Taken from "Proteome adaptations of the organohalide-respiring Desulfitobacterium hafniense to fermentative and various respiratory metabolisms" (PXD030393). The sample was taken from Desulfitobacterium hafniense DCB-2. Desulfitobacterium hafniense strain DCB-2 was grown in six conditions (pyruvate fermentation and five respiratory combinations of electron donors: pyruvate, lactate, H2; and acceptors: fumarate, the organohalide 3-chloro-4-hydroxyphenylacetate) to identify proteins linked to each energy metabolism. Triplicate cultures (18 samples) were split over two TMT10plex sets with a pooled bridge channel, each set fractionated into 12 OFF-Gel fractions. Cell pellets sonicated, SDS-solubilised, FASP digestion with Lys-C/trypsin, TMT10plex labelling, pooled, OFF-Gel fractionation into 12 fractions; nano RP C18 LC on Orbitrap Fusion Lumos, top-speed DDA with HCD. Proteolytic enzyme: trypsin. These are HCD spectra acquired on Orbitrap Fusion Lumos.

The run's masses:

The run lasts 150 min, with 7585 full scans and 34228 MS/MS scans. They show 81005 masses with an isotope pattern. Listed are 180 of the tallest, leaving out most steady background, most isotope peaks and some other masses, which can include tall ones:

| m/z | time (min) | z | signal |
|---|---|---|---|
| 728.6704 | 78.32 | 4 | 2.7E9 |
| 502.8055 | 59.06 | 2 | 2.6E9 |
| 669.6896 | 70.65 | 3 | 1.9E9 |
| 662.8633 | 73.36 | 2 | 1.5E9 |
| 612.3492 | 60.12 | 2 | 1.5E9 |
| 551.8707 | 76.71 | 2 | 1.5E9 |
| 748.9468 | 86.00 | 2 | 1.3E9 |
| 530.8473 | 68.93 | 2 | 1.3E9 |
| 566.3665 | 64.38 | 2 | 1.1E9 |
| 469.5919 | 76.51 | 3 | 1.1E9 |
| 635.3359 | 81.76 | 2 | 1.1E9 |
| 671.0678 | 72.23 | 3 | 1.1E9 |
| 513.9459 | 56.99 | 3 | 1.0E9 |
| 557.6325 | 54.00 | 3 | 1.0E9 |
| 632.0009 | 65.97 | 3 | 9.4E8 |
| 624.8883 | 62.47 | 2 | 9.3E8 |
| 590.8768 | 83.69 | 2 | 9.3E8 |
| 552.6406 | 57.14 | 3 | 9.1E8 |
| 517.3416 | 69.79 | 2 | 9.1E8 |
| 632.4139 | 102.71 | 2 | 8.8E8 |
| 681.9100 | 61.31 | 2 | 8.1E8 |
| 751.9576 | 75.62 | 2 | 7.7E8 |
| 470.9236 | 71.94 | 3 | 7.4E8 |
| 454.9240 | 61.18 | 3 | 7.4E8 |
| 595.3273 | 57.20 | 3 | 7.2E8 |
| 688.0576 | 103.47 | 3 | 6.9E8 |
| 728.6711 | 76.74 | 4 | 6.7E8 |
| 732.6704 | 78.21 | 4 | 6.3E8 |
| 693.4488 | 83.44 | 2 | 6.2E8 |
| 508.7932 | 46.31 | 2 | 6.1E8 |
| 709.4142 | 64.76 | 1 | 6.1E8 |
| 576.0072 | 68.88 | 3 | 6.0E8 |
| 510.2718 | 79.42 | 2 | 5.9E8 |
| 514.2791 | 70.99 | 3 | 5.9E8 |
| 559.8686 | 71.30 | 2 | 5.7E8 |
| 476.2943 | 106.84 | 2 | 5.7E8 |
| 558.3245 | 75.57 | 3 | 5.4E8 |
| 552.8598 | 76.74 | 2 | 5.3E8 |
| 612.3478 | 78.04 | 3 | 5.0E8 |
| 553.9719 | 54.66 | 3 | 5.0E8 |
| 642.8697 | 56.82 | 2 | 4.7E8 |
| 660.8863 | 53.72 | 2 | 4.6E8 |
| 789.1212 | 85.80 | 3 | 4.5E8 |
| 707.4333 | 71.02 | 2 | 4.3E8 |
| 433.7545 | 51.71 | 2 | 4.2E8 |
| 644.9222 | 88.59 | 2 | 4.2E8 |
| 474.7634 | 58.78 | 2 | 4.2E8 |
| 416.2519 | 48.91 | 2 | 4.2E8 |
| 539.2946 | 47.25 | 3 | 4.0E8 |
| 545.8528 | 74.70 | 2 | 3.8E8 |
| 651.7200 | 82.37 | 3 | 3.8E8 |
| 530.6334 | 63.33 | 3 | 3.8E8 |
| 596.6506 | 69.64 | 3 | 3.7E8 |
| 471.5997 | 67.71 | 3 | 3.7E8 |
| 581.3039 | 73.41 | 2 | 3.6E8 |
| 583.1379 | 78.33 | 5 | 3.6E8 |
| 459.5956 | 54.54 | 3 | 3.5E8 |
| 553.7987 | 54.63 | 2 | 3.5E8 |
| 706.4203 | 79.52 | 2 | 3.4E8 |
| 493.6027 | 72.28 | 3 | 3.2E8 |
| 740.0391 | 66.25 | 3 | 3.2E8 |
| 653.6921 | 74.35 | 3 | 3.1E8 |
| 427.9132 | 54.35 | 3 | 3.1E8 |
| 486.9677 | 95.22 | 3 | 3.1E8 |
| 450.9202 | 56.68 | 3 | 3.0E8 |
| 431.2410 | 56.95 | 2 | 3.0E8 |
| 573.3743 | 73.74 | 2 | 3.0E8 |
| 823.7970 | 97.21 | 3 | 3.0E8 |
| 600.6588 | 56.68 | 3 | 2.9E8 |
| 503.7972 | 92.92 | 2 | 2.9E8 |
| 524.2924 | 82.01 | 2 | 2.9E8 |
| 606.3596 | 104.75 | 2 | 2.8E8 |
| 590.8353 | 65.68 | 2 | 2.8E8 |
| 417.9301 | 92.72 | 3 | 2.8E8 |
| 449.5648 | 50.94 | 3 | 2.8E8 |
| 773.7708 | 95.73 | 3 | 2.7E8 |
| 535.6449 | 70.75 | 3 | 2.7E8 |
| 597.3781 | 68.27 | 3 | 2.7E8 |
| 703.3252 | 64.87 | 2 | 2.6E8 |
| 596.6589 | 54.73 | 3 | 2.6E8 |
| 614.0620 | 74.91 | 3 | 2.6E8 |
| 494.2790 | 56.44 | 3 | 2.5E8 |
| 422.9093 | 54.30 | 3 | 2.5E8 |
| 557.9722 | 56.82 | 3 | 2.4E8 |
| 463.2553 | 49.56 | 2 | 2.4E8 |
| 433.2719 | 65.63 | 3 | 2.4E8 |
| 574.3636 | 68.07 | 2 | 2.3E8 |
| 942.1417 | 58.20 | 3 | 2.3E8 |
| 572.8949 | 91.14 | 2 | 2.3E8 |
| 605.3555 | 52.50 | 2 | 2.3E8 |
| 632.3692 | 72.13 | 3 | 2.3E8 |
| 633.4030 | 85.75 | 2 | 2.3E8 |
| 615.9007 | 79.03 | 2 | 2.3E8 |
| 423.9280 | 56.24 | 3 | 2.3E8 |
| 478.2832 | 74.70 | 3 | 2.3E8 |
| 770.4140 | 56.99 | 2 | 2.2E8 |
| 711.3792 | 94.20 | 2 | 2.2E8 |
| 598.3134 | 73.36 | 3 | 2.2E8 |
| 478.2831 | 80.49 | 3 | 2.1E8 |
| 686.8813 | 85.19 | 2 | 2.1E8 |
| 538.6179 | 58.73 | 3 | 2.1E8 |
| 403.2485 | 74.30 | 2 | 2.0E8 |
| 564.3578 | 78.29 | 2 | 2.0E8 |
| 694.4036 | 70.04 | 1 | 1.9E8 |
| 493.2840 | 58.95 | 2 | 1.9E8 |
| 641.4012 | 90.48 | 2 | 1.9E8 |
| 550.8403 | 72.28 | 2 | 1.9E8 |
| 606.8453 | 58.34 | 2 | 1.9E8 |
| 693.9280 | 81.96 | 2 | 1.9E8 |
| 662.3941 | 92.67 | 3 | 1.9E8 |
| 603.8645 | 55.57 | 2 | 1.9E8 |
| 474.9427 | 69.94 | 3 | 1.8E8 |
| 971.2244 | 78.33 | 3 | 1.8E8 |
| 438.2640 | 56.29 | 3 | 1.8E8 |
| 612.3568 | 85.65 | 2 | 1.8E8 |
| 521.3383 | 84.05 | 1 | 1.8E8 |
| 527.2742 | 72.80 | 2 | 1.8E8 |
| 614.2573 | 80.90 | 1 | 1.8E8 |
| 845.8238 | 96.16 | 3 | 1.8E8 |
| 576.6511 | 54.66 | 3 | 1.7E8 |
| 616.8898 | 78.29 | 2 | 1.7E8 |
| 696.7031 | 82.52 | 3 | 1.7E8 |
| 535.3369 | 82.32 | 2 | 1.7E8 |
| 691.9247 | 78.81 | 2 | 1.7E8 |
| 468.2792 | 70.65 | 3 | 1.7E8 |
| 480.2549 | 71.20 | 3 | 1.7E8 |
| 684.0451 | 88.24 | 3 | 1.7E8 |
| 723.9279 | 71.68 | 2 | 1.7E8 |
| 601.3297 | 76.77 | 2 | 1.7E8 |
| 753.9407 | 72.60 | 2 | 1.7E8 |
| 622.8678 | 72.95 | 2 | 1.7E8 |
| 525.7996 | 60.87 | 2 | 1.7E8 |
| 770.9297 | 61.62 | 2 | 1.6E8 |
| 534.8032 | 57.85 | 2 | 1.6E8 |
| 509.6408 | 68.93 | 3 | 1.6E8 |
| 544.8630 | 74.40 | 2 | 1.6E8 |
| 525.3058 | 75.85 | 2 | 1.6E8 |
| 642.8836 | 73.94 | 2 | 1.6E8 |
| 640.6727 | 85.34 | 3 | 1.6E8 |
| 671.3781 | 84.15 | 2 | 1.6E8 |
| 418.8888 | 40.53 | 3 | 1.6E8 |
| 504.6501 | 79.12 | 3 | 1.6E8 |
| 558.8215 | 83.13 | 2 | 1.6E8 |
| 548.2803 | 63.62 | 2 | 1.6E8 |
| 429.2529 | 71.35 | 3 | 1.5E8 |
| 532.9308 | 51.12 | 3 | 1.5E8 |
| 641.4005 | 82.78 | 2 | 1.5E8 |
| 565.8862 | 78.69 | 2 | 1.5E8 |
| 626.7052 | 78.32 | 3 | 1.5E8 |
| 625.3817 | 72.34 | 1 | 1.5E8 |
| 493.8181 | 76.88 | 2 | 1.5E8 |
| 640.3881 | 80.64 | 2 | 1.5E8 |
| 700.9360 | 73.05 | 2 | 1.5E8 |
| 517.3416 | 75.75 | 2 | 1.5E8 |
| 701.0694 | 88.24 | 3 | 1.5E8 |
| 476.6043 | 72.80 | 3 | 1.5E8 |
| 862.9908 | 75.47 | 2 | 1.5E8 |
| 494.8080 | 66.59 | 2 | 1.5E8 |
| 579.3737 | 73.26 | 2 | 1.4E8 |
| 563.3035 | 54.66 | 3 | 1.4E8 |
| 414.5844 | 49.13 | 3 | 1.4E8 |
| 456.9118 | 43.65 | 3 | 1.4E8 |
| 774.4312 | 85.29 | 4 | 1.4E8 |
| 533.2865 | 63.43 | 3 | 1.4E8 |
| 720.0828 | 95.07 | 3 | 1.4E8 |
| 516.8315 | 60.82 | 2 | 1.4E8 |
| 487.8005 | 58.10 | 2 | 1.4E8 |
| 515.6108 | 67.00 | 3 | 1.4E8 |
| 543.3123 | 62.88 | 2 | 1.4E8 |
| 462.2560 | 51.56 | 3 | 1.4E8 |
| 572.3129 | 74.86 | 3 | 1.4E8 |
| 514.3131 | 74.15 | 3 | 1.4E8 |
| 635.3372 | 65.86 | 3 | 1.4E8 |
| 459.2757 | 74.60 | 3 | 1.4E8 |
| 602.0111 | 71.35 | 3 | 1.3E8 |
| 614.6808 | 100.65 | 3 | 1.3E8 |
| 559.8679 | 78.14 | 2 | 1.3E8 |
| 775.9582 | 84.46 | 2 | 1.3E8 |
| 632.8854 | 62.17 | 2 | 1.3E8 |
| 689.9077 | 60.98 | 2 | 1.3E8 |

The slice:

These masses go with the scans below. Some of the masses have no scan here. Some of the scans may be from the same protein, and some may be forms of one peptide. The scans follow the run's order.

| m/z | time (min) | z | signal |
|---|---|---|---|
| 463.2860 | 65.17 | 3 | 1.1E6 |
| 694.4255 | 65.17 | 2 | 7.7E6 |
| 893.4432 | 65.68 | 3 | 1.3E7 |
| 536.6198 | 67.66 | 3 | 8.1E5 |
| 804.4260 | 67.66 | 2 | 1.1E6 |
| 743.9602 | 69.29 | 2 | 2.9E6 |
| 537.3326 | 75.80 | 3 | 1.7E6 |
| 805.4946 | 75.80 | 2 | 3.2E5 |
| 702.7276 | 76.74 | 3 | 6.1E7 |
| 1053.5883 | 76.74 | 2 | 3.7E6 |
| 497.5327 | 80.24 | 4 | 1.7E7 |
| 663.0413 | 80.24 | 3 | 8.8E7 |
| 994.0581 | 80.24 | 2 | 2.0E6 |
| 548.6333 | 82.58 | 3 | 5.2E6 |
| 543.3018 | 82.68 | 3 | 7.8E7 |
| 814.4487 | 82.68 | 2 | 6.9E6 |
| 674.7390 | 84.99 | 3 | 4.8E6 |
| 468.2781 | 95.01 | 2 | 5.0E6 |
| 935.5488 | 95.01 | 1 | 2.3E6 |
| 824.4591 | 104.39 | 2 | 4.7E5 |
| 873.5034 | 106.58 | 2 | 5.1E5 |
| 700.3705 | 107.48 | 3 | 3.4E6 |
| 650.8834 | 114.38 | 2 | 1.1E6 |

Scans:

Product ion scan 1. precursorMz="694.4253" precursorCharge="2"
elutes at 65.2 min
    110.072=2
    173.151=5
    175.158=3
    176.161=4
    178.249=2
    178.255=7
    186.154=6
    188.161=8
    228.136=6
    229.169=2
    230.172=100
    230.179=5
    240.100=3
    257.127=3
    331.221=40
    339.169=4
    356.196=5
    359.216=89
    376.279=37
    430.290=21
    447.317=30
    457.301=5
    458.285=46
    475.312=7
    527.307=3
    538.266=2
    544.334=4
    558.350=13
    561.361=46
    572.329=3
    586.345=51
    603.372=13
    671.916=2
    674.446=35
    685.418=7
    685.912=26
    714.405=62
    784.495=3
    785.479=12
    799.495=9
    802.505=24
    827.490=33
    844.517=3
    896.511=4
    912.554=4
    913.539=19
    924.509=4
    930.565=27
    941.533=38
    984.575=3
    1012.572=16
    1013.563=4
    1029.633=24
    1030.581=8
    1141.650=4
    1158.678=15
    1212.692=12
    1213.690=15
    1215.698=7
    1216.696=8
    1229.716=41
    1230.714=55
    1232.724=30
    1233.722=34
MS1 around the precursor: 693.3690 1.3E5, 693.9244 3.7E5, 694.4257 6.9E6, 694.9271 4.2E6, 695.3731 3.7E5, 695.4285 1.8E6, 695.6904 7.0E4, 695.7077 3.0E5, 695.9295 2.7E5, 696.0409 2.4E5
Fragment matches: {"y1 +K(tmt)": 376.279, "y2 +A": 447.317, "y3 +N": 561.361, "y4 +L": 674.446, "y5 +Q": 802.505, "y6 +Q": 930.565, "y7 +V": 1029.633, "b1 +(tmt)-E": 359.216, "b2 +V": 458.285, "b3 +Q": 586.345, "b4 +Q": 714.405, "b5 +L": 827.490, "b6 +N": 941.533, "b7 +A": 1012.572, "y3-NH3": 544.334, "y5-NH3": 785.479, "y6-NH3": 913.539, "b6-NH3": 924.509, "a1": 331.221, "a2": 430.290, "a3": 558.350, "a5": 799.495, "a7": 984.575, "parent-H2O++": 685.418, "parent-NH3++": 685.912, "int. VQ": 228.136, "int. QQ": 257.127, "int. VQQ": 356.196, "intact tag": 230.172}
First choice: (tmt)-EVQQLNAK(tmt) [0.99]

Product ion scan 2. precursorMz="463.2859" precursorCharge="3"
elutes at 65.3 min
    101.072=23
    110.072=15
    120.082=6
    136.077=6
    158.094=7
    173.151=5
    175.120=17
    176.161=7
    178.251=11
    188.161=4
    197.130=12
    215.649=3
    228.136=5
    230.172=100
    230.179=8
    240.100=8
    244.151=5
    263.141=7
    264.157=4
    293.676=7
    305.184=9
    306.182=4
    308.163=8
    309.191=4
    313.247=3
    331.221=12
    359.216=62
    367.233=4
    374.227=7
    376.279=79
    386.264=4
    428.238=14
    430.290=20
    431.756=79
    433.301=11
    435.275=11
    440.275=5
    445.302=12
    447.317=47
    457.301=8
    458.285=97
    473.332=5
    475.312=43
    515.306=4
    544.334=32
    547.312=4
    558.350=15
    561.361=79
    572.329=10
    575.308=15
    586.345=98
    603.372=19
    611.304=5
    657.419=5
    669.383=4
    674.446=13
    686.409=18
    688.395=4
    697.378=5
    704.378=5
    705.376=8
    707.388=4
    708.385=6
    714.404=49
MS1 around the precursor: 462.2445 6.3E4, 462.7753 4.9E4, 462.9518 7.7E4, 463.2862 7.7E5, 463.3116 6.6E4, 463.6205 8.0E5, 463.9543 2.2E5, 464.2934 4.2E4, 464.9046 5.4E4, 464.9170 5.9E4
The same neutral mass as scan 1, at another charge and at about the same time. The peaks in common include that scan's b1, b2, b3, b4, y1, y2, y3 and y4.
Fragment matches: {"y1 +K(tmt)": 376.279, "y2 +A": 447.317, "y3 +N": 561.361, "y4 +L": 674.446, "b1 +(tmt)-E": 359.216, "b2 +V": 458.285, "b3 +Q": 586.345, "b4 +Q": 714.404, "y2-NH3++": 215.649, "y3-NH3": 544.334, "y4-NH3": 657.419, "b2-H2O": 440.275, "b4-NH3": 697.378, "a1": 331.221, "a2": 430.290, "a3": 558.350, "a4": 686.409, "int. VQ": 228.136, "imm(Q)": 101.072, "intact tag": 230.172}
First choice: (tmt)-EVQQLNAK(tmt) [0.99]

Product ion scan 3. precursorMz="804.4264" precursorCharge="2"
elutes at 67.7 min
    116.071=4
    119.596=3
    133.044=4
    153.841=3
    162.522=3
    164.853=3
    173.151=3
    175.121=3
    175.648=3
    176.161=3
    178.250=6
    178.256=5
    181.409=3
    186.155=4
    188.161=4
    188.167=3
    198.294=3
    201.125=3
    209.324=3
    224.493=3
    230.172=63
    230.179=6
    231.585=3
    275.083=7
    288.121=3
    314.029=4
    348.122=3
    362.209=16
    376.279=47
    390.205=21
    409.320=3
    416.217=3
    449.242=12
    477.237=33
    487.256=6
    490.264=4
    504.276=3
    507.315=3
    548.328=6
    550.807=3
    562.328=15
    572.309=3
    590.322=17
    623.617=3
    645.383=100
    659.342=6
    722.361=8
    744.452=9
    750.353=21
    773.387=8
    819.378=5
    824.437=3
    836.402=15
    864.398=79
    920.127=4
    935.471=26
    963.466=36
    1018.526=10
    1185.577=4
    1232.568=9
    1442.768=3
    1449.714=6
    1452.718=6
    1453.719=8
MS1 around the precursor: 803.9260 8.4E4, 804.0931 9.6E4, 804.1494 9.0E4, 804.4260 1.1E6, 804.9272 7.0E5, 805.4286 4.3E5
Fragment matches: {"y1 +K(tmt)": 376.279, "y3 +GD": 548.328, "y4 +P": 645.383, "y5 +V": 744.452, "y7 +C(cam)N": 1018.526, "b1 +(tmt)-C(cam)": 390.205, "b2 +S": 477.237, "b3 +I": 590.322, "b4 +C(cam)": 750.353, "b5 +N": 864.398, "b6 +V": 963.466, "b9 +PGD": 1232.568, "b3-H2O": 572.309, "a1": 362.209, "a2": 449.242, "a3": 562.328, "a4": 722.361, "a5": 836.402, "a6": 935.471, "int. SI": 201.125, "int. C(cam)N": 275.083, "imm(C(cam))": 133.044, "intact tag": 230.172}
First choice: (tmt)-C(cam)SIC(cam)NVPGDK(tmt) [0.99]

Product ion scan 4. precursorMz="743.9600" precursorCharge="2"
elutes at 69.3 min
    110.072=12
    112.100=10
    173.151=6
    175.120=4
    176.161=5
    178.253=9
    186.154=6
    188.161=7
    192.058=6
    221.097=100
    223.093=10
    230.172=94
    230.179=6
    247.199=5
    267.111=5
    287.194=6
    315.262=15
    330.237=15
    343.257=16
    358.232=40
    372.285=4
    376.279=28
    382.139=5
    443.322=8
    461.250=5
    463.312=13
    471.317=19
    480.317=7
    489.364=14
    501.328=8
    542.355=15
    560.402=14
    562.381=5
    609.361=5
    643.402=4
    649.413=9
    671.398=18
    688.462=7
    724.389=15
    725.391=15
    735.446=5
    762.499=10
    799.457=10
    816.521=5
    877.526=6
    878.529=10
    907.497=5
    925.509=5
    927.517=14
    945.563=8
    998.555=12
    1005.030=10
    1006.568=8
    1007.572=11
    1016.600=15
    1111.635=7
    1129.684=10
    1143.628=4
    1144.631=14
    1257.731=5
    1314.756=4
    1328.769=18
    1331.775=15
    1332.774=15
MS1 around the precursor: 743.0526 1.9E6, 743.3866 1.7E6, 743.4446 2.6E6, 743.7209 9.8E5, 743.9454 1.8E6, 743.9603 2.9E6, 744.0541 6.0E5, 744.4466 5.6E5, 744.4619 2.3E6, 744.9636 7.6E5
Fragment matches: {"y1 +K(tmt)": 376.279, "y2 +L": 489.364, "y3 +A": 560.402, "y4 +Q": 688.462, "y5 +Q": 816.521, "y6 +E": 945.563, "y7 +A": 1016.600, "y8 +I": 1129.684, "b1 +(tmt)-Q": 358.232, "b2 +I": 471.317, "b3 +A": 542.355, "b4 +E": 671.398, "b5 +Q": 799.457, "b6 +Q": 927.517, "b7 +A": 998.555, "b8 +L": 1111.635, "a1": 330.237, "a2": 443.322, "a4": 643.402, "parent-NH3++": 735.446, "intact tag": 230.172}
First choice: (tmt)-QIAEQQALK(tmt) [0.99]
Likely interfering peptide: (tmt)-IHEDLSVSK(tmt), 2+, precursor 743.44. Ions: y2 463.312, b2 480.317, y3 562.381, b3 609.361, y4 649.413, b4 724.389, y5 762.499, y6 877.526, y7 1006.568, y8 1143.628

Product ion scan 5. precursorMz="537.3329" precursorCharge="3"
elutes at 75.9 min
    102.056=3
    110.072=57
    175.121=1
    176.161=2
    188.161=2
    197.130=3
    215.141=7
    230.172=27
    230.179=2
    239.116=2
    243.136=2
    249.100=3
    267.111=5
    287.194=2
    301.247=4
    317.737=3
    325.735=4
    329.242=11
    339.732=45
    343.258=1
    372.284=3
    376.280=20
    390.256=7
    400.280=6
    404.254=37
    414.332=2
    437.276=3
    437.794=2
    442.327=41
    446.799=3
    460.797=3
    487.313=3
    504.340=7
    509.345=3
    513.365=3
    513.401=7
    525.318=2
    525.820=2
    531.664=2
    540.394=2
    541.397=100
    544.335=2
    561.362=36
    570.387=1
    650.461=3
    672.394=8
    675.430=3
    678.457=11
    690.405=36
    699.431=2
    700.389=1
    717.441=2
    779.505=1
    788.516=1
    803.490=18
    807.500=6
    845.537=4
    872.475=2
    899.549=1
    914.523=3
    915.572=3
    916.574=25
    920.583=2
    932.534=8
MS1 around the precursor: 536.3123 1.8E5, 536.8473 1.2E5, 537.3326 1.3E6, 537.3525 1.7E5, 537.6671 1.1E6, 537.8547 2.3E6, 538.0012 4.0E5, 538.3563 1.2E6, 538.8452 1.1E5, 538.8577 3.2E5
Fragment matches: {"y1 +K(tmt)": 376.280, "y2 +Q": 504.340, "y3 +G": 561.362, "y4 +E": 690.405, "y5 +I": 803.490, "y6 +E": 932.534, "b1 +(tmt)-V": 329.242, "b2 +L": 442.327, "b3 +V": 541.397, "b4 +H": 678.457, "b4++": 339.732, "b5 +E": 807.500, "b5++": 404.254, "b6 +I": 920.583, "b6++": 460.797, "b7++ +E": 525.318, "y2-NH3": 487.313, "y3-NH3": 544.335, "y4-H2O": 672.394, "y6-H2O": 914.523, "a1": 301.247, "a2": 414.332, "a3": 513.401, "a4": 650.461, "a5": 779.505, "int. EI-CO": 215.141, "int. HE-CO": 239.116, "int. EI": 243.136, "int. HE-H2O": 249.100, "int. HE": 267.111, "imm(E)": 102.056, "imm(H)": 110.072, "intact tag": 230.172, "b7++ isotope": 525.820}
First choice: (tmt)-VLVHEIEGQK(tmt) [0.99]

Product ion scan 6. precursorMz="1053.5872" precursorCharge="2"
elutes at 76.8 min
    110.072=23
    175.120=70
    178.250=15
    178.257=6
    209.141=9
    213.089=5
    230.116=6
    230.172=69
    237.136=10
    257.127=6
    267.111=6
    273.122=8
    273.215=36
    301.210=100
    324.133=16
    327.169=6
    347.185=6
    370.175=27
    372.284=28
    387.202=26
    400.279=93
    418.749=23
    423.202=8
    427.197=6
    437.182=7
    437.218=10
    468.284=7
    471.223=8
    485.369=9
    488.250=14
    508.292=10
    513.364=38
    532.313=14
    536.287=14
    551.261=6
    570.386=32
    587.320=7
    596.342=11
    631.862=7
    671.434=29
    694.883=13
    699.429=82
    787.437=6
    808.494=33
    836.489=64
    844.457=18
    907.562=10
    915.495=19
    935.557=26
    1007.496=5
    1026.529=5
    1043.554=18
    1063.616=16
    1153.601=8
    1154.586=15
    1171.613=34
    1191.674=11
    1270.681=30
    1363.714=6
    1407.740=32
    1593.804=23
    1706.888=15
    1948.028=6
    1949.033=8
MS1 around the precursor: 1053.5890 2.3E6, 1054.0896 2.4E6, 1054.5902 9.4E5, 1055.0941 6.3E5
Fragment matches: {"y1 +R": 175.120, "y3 +PD": 387.202, "y4 +T": 488.250, "y5 +V": 587.320, "y7 +SL": 787.437, "y8 +G": 844.457, "y9 +A": 915.495, "y10 +Q": 1043.554, "y11 +Q": 1171.613, "y12 +V": 1270.681, "y13 +H": 1407.740, "y15 +GE": 1593.804, "y16 +L": 1706.888, "b1 +(tmt)-A": 301.210, "b2 +V": 400.279, "b3 +L": 513.364, "b4 +G": 570.386, "b5 +E": 699.429, "b6 +H": 836.489, "b7 +V": 935.557, "b8 +Q": 1063.616, "b9 +Q": 1191.674, "b9++": 596.342, "b10++ +A": 631.862, "y2-NH3": 273.122, "y3-NH3": 370.175, "y4-NH3": 471.223, "y10-NH3": 1026.529, "y11-H2O": 1153.601, "y11-NH3": 1154.586, "b12-H2O++": 694.883, "a1": 273.215, "a2": 372.284, "a3": 485.369, "a5": 671.434, "a6": 808.494, "a7": 907.562, "int. HV-CO": 209.141, "int. PD": 213.089, "int. HV": 237.136, "int. QQ": 257.127, "int. EH": 267.111, "int. GEH": 324.133, "int. GEHV": 423.202, "int. LGEH": 437.218, "imm(H)": 110.072, "intact tag": 230.172}
First choice: (tmt)-AVLGEHVQQAGSLVTPDR [0.99]

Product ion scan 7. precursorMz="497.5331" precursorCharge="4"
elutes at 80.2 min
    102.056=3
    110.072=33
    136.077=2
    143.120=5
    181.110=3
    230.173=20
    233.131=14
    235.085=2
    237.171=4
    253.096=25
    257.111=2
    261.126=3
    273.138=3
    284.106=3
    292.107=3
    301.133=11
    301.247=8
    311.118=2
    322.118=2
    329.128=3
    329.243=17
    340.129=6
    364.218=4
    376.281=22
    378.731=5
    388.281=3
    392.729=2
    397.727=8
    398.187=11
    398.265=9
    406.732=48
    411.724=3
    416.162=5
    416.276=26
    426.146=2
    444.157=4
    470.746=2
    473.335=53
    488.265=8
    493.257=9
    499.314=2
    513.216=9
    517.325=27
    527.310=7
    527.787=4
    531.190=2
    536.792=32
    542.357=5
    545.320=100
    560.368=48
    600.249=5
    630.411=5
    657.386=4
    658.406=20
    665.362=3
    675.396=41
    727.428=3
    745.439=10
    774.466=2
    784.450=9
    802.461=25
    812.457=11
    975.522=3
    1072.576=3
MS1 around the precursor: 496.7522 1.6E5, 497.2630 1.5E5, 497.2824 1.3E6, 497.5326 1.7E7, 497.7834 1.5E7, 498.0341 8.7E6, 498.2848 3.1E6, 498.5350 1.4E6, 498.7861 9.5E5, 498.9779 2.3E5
Fragment matches: {"y1 +K(tmt)": 376.281, "y2 +P": 473.335, "y2++": 237.171, "y3 +S": 560.368, "y4 +D": 675.396, "y5 +H": 812.457, "y5++": 406.732, "y6 +Y": 975.522, "y6++": 488.265, "y7 +P": 1072.576, "y7++": 536.792, "y10++ +SGI": 665.362, "b1 +(tmt)-V": 329.243, "b2 +S": 416.276, "b3 +E": 545.320, "b4 +L": 658.406, "b5 +S": 745.439, "b6 +G": 802.461, "y3-H2O": 542.357, "y4-H2O": 657.386, "y5-H2O++": 397.727, "y7-H2O++": 527.787, "b2-H2O": 398.265, "b3-H2O": 527.310, "b5-H2O": 727.428, "b6-H2O": 784.450, "a1": 301.247, "a2": 388.281, "a3": 517.325, "a4": 630.411, "a6": 774.466, "int. PY-CO": 233.131, "int. HD": 253.096, "int. PY": 261.126, "int. YH-CO": 273.138, "int. YH": 301.133, "int. HDS-H2O": 322.118, "int. HDS": 340.129, "int. PYH": 398.187, "int. YHD": 416.162, "int. PYHD": 513.216, "int. PYHDS": 600.249, "imm(E)": 102.056, "imm(H)": 110.072, "imm(Y)": 136.077, "intact tag": 230.173}
First choice: (tmt)-VSELSGIPYHDSPK(tmt) [0.99]

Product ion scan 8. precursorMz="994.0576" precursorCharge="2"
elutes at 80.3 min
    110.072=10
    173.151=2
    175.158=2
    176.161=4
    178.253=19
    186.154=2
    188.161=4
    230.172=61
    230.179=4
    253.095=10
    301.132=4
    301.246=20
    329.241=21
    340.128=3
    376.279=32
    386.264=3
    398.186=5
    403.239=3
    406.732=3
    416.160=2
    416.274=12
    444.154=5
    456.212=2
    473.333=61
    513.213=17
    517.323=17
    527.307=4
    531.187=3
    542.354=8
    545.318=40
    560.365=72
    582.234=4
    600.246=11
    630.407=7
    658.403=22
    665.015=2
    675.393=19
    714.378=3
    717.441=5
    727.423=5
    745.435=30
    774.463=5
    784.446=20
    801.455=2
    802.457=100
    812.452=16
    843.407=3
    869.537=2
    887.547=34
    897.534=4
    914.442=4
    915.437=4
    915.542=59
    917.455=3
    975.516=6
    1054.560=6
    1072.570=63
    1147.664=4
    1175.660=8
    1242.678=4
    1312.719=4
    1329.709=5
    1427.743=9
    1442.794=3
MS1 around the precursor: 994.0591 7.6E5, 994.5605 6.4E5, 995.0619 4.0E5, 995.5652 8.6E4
Same neutral mass as scan 7, in a different charge state and at about the same time. Shared peaks include scan 7's b6, y1, y2, y3, y4, y5, y6 and y7.
Fragment matches: {"y1 +K(tmt)": 376.279, "y2 +P": 473.333, "y3 +S": 560.365, "y4 +D": 675.393, "y5 +H": 812.452, "y6 +Y": 975.516, "y7 +P": 1072.570, "y9 +GI": 1242.678, "y10 +S": 1329.709, "y11 +L": 1442.794, "b1 +(tmt)-V": 329.241, "b2 +S": 416.274, "b3 +E": 545.318, "b4 +L": 658.403, "b5 +S": 745.435, "b6 +G": 802.457, "b7 +I": 915.542, "b9 +PY": 1175.660, "b10 +H": 1312.719, "b11 +D": 1427.743, "b11++": 714.378, "y3-H2O": 542.354, "y7-H2O": 1054.560, "b3-H2O": 527.307, "b5-H2O": 727.423, "b6-H2O": 784.446, "b7-H2O": 897.534, "a1": 301.246, "a3": 517.323, "a4": 630.407, "a5": 717.441, "a6": 774.463, "a7": 887.547, "a9": 1147.664, "int. HD": 253.095, "int. YH": 301.132, "int. HDS": 340.128, "int. PYH": 398.186, "int. YHD": 416.160, "int. PYHD": 513.213, "int. PYHDS": 600.246, "imm(H)": 110.072, "intact tag": 230.172}
First choice: (tmt)-VSELSGIPYHDSPK(tmt) [0.99]

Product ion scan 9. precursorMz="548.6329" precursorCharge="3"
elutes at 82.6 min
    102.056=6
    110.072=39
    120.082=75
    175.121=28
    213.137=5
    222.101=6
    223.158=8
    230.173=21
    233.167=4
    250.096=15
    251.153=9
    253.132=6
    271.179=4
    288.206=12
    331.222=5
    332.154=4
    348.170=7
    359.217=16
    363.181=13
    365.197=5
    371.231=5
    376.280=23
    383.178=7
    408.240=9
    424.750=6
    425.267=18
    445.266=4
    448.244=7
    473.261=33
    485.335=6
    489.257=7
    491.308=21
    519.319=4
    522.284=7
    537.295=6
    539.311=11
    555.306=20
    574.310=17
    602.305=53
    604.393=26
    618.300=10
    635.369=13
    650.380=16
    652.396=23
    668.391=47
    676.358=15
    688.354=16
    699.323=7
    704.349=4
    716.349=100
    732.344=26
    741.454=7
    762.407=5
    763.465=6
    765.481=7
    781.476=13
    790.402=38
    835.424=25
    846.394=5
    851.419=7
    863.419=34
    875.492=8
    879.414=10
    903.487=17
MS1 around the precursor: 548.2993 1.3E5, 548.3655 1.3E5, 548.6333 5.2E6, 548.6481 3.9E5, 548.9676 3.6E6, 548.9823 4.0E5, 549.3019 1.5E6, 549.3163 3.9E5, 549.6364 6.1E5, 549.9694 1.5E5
Fragment matches: no assignments
First choice: none found

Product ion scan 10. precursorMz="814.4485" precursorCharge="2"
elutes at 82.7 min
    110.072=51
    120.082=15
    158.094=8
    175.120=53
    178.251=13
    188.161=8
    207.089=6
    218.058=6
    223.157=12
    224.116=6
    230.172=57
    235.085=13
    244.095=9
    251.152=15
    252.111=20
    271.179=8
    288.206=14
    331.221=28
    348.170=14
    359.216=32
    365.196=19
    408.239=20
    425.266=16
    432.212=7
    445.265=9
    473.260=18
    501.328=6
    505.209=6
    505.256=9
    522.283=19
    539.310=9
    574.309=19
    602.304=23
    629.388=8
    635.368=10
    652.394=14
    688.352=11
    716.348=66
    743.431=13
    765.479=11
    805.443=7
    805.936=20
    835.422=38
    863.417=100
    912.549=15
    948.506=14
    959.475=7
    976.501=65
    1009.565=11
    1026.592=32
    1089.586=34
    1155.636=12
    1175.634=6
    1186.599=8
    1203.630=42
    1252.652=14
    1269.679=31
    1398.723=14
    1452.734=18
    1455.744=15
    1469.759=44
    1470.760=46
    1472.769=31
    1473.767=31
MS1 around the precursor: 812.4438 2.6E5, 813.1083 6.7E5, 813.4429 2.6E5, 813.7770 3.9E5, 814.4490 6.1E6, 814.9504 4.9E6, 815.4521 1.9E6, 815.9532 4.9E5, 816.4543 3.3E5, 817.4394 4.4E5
Fragment matches: {"y1 +R": 175.120, "y2 +L": 288.206, "y3 +H": 425.266, "y4 +N": 539.310, "y5 +L": 652.394, "y6 +I": 765.479, "y7 +F": 912.549, "y8 +N": 1026.592, "y9 +E": 1155.636, "y10 +N": 1269.679, "b1 +(tmt)-E": 359.216, "b2 +N": 473.260, "b3 +E": 602.304, "b4 +N": 716.348, "b5 +F": 863.417, "b6 +I": 976.501, "b7 +L": 1089.586, "b8 +N": 1203.630, "y1-NH3": 158.094, "y2-NH3": 271.179, "y3-NH3": 408.239, "y4-NH3": 522.283, "y5-NH3": 635.368, "y8-NH3": 1009.565, "y10-NH3": 1252.652, "b6-NH3": 959.475, "b8-NH3": 1186.599, "a1": 331.221, "a2": 445.265, "a3": 574.309, "a4": 688.352, "a5": 835.422, "a6": 948.506, "a8": 1175.634, "parent-H2O++": 805.443, "parent-NH3++": 805.936, "int. HL-CO": 223.157, "int. NH-CO": 224.116, "int. NE": 244.095, "int. HL": 251.152, "int. NH": 252.111, "int. LNH": 365.196, "int. NENF": 505.209, "imm(H)": 110.072, "imm(F)": 120.082, "intact tag": 230.172}
First choice: (tmt)-ENENFILNHLR [0.99]

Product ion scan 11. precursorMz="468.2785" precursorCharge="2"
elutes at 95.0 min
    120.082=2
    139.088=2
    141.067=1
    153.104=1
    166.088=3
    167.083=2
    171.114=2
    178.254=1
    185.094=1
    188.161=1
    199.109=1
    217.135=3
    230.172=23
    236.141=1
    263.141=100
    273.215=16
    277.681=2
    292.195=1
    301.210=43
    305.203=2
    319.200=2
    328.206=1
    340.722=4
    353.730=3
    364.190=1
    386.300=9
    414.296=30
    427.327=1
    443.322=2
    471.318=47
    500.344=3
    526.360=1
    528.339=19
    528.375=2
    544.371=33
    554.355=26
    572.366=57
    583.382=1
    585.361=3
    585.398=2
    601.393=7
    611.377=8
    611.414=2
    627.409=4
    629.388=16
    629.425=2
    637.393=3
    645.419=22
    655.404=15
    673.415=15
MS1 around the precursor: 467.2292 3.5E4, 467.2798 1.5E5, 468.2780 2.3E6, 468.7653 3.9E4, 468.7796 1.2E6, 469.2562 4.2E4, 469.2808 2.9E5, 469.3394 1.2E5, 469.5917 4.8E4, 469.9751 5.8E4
Fragment matches: {"y1 +F": 166.088, "y2 +P": 263.141, "y3 +T": 364.190, "b1 +(tmt)-A": 301.210, "b2 +L": 414.296, "b3 +G": 471.318, "b4 +T": 572.366, "b5 +T": 673.415, "b4-H2O": 554.355, "b5-H2O": 655.404, "a1": 273.215, "a2": 386.300, "a3": 443.322, "a4": 544.371, "a5": 645.419, "int. LG": 171.114, "int. TP": 199.109, "imm(F)": 120.082, "intact tag": 230.172}
First choice: (tmt)-ALGTTPF [0.98]

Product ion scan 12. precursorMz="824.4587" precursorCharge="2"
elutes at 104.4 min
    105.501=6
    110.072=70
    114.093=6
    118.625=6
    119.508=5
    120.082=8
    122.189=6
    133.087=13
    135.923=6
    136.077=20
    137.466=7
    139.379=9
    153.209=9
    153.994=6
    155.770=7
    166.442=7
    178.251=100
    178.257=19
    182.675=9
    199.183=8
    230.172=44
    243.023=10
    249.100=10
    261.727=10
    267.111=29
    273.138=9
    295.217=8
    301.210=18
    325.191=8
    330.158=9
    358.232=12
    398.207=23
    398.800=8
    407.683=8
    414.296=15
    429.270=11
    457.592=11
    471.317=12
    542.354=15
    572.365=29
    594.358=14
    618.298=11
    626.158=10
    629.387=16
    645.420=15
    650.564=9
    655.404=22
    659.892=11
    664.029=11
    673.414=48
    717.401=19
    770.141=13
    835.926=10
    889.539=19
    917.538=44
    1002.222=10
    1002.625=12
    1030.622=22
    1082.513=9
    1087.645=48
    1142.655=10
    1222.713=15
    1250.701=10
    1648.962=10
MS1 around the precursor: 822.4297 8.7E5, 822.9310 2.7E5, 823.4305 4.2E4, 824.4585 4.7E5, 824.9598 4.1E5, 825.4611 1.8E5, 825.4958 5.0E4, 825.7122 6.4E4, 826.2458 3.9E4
Compared with scan 11, this peptide measures about 712.36 Da heavier. Recurring here: that scan's b1, b2, b3, b4 and b5.
Fragment matches: {"y3 +HEL": 398.207, "y5 +GY": 618.298, "b1 +(tmt)-A": 301.210, "b2 +L": 414.296, "b3 +G": 471.317, "b4 +T": 572.365, "b5 +T": 673.414, "b7 +PF": 917.538, "b8 +L": 1030.622, "b9 +G": 1087.645, "b10 +Y": 1250.701, "y1-H2O": 114.093, "b5-H2O": 655.404, "a5": 645.420, "a7": 889.539, "a8": 1002.625, "a10": 1222.713, "imm(H)": 110.072, "imm(F)": 120.082, "imm(Y)": 136.077, "intact tag": 230.172}
First choice: (tmt)-ALGTTPFLGYHEL [0.99]

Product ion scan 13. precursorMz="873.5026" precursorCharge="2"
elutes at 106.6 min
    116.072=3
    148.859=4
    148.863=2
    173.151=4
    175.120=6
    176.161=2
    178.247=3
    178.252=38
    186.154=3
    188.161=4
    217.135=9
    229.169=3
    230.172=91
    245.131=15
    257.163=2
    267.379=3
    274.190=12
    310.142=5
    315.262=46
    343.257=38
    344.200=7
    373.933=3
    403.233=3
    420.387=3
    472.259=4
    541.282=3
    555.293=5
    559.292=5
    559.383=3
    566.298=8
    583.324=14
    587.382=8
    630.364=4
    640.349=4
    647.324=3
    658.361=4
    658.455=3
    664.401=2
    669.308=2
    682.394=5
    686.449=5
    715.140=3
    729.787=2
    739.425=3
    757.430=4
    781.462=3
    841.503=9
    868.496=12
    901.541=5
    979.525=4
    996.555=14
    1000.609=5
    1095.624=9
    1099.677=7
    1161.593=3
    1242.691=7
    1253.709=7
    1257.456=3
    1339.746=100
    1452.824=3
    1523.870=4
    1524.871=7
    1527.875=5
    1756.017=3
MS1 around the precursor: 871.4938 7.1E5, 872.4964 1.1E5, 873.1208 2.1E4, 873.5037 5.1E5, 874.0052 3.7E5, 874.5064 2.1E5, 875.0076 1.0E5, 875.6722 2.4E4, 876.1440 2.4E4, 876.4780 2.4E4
Fragment matches: {"y1 +R": 175.120, "y2 +V": 274.190, "y3 +E": 403.233, "y5 +PM(ox)": 647.324, "b1 +(tmt)-I": 343.257, "b3 +PF": 587.382, "b4 +V": 686.449, "b6 +QS": 901.541, "b7 +V": 1000.609, "b8 +V": 1099.677, "y2-NH3": 257.163, "y5-CH4SO": 583.324, "y6-CH4SO": 682.394, "y7-CH4SO": 781.462, "y8-CH4SO": 868.496, "y9-CH4SO": 996.555, "y10-CH4SO": 1095.624, "y11-CH4SO": 1242.691, "y12-CH4SO": 1339.746, "a1": 315.262, "a3": 559.383, "a4": 658.455, "parent-CH4SO++": 841.503, "int. PFV": 344.200, "int. PFVQ": 472.259, "int. PFVQS": 559.292, "int. PFVQSV": 658.361, "intact tag": 230.172}
First choice: (tmt)-IPFVQSVVPM(ox)EVR [0.99]

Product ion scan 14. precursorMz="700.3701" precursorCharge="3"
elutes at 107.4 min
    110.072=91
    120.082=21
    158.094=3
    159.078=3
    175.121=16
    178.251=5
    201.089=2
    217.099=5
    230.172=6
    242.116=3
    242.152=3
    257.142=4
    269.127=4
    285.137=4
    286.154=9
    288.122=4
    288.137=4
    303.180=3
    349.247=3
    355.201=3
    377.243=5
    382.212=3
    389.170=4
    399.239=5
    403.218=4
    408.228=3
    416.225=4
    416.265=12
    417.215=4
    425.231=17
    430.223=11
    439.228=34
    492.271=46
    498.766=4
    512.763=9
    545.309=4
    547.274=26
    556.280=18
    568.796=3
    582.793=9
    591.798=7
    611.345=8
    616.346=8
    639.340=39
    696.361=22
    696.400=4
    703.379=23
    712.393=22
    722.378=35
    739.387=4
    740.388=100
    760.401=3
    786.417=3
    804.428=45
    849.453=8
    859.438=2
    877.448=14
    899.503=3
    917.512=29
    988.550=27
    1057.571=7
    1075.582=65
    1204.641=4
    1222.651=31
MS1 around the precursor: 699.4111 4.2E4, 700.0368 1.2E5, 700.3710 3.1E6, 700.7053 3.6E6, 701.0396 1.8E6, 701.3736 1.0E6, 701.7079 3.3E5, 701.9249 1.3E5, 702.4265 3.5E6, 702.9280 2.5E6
Fragment matches: {"y1 +R": 175.121, "y2 +Q": 303.180, "y3 +L": 416.265, "y4 +E": 545.309, "y5 +A": 616.346, "y6 +S": 703.379, "y7 +T": 804.428, "y8 +L": 917.512, "y9 +A": 988.550, "y10 +S": 1075.582, "y11 +F": 1222.651, "b1 +(tmt)-F": 377.243, "b2 +D": 492.271, "b3 +F": 639.340, "b4 +T": 740.388, "b5 +H": 877.448, "b5++": 439.228, "b6++ +F": 512.763, "b7++ +S": 556.280, "b8++ +A": 591.798, "y1-NH3": 158.094, "y2-NH3": 286.154, "y3-NH3": 399.239, "y7-H2O": 786.417, "y8-H2O": 899.503, "y10-H2O": 1057.571, "y11-H2O": 1204.641, "b4-H2O": 722.378, "b5-H2O": 859.438, "b5-H2O++": 430.223, "b7-H2O++": 547.274, "b8-H2O++": 582.793, "a1": 349.247, "a3": 611.345, "a4": 712.393, "a5": 849.453, "int. SA": 159.078, "int. AE": 201.089, "int. LQ": 242.152, "int. HF-CO": 257.142, "int. HF": 285.137, "int. SAE": 288.122, "int. TSAE": 389.170, "imm(H)": 110.072, "imm(F)": 120.082, "intact tag": 230.172}
First choice: (tmt)-FDFTHFSALTSAELQR [0.99]

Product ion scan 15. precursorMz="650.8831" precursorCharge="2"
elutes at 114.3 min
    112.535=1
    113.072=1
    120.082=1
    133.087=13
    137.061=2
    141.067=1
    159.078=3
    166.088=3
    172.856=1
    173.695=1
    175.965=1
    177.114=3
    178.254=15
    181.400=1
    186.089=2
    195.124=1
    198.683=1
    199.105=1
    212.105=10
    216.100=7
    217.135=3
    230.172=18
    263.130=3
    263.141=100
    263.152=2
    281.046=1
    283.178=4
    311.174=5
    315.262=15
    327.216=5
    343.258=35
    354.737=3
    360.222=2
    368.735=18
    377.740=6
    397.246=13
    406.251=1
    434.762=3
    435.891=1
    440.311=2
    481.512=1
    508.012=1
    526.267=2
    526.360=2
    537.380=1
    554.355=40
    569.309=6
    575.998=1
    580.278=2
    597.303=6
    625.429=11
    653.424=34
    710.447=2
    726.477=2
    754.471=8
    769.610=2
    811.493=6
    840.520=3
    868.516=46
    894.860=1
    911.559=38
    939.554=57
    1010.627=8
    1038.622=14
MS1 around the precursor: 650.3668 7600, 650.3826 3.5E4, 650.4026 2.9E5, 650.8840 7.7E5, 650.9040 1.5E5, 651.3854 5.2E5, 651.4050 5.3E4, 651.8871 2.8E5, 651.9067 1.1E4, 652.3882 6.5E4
Fragment matches: {"y1 +F": 166.088, "y2 +P": 263.141, "b1 +(tmt)-L": 343.258, "b2 +P": 440.311, "b3 +N": 554.355, "b4 +V": 653.424, "b5 +T": 754.471, "b6 +G": 811.493, "b7 +G": 868.516, "b8 +A": 939.554, "b9 +V": 1038.622, "a1": 315.262, "a3": 526.360, "a4": 625.429, "a5": 726.477, "a7": 840.520, "a8": 911.559, "a9": 1010.627, "int. TG-H2O": 141.067, "int. TG": 159.078, "int. GGA": 186.089, "int. PN": 212.105, "int. TGG": 216.100, "int. PNV": 311.174, "int. PNVTGG": 526.267, "imm(F)": 120.082, "intact tag": 230.172}
First choice: (tmt)-LPNVTGGAVPF [0.99]

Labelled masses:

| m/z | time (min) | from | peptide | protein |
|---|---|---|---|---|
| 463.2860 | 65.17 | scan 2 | (tmt)-EVQQLNAK(tmt) | alaS |
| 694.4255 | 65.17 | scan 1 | (tmt)-EVQQLNAK(tmt) | alaS |
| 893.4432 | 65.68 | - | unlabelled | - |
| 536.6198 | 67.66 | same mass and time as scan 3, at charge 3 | (tmt)-C(cam)SIC(cam)NVPGDK(tmt) | Rubrerythrin (B8FT92) |
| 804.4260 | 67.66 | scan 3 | (tmt)-C(cam)SIC(cam)NVPGDK(tmt) | Rubrerythrin (B8FT92) |
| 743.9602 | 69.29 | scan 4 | (tmt)-QIAEQQALK(tmt) | Band 7 protein (B8FWZ2) |
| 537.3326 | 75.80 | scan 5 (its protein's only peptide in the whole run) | (tmt)-VLVHEIEGQK(tmt) | DSY3705 (rests on one peptide) |
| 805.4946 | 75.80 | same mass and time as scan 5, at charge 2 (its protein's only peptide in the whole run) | (tmt)-VLVHEIEGQK(tmt) | DSY3705 (rests on one peptide) |
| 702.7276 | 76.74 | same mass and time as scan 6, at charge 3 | (tmt)-AVLGEHVQQAGSLVTPDR | alaS |
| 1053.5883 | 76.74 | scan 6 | (tmt)-AVLGEHVQQAGSLVTPDR | alaS |
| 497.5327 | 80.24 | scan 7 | (tmt)-VSELSGIPYHDSPK(tmt) | a variant or close relative of alaS |
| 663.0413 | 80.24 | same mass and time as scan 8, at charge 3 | (tmt)-VSELSGIPYHDSPK(tmt) | a variant or close relative of alaS |
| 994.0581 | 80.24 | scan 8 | (tmt)-VSELSGIPYHDSPK(tmt) | a variant or close relative of alaS |
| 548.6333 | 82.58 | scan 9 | unlabelled | - |
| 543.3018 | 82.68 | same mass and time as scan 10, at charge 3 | (tmt)-ENENFILNHLR | alaS |
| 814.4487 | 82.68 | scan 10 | (tmt)-ENENFILNHLR | alaS |
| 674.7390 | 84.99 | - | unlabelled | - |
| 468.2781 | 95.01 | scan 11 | (tmt)-ALGTTPF | alaS |
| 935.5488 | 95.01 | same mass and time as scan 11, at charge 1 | (tmt)-ALGTTPF | alaS |
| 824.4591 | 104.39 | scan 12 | (tmt)-ALGTTPFLGYHEL | alaS |
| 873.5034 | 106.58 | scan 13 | (tmt)-IPFVQSVVPM(ox)EVR | Band 7 protein (B8FWZ2) |
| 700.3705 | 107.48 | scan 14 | (tmt)-FDFTHFSALTSAELQR | alaS |
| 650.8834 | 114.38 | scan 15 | (tmt)-LPNVTGGAVPF | Band 7 protein (B8FWZ2) |

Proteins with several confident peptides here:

- Scans 1, 2, 6, 7, 8, 10, 11, 12 and 14: 7 peptides of Alanine--tRNA ligase (alaS, Q24UT2) or of its close relatives.
- Scans 4, 13 and 15: 3 peptides of Band 7 protein (Dhaf_0815, B8FWZ2). These scans cover residues 67-79, 196-204 and 261-271 of its 278 residues.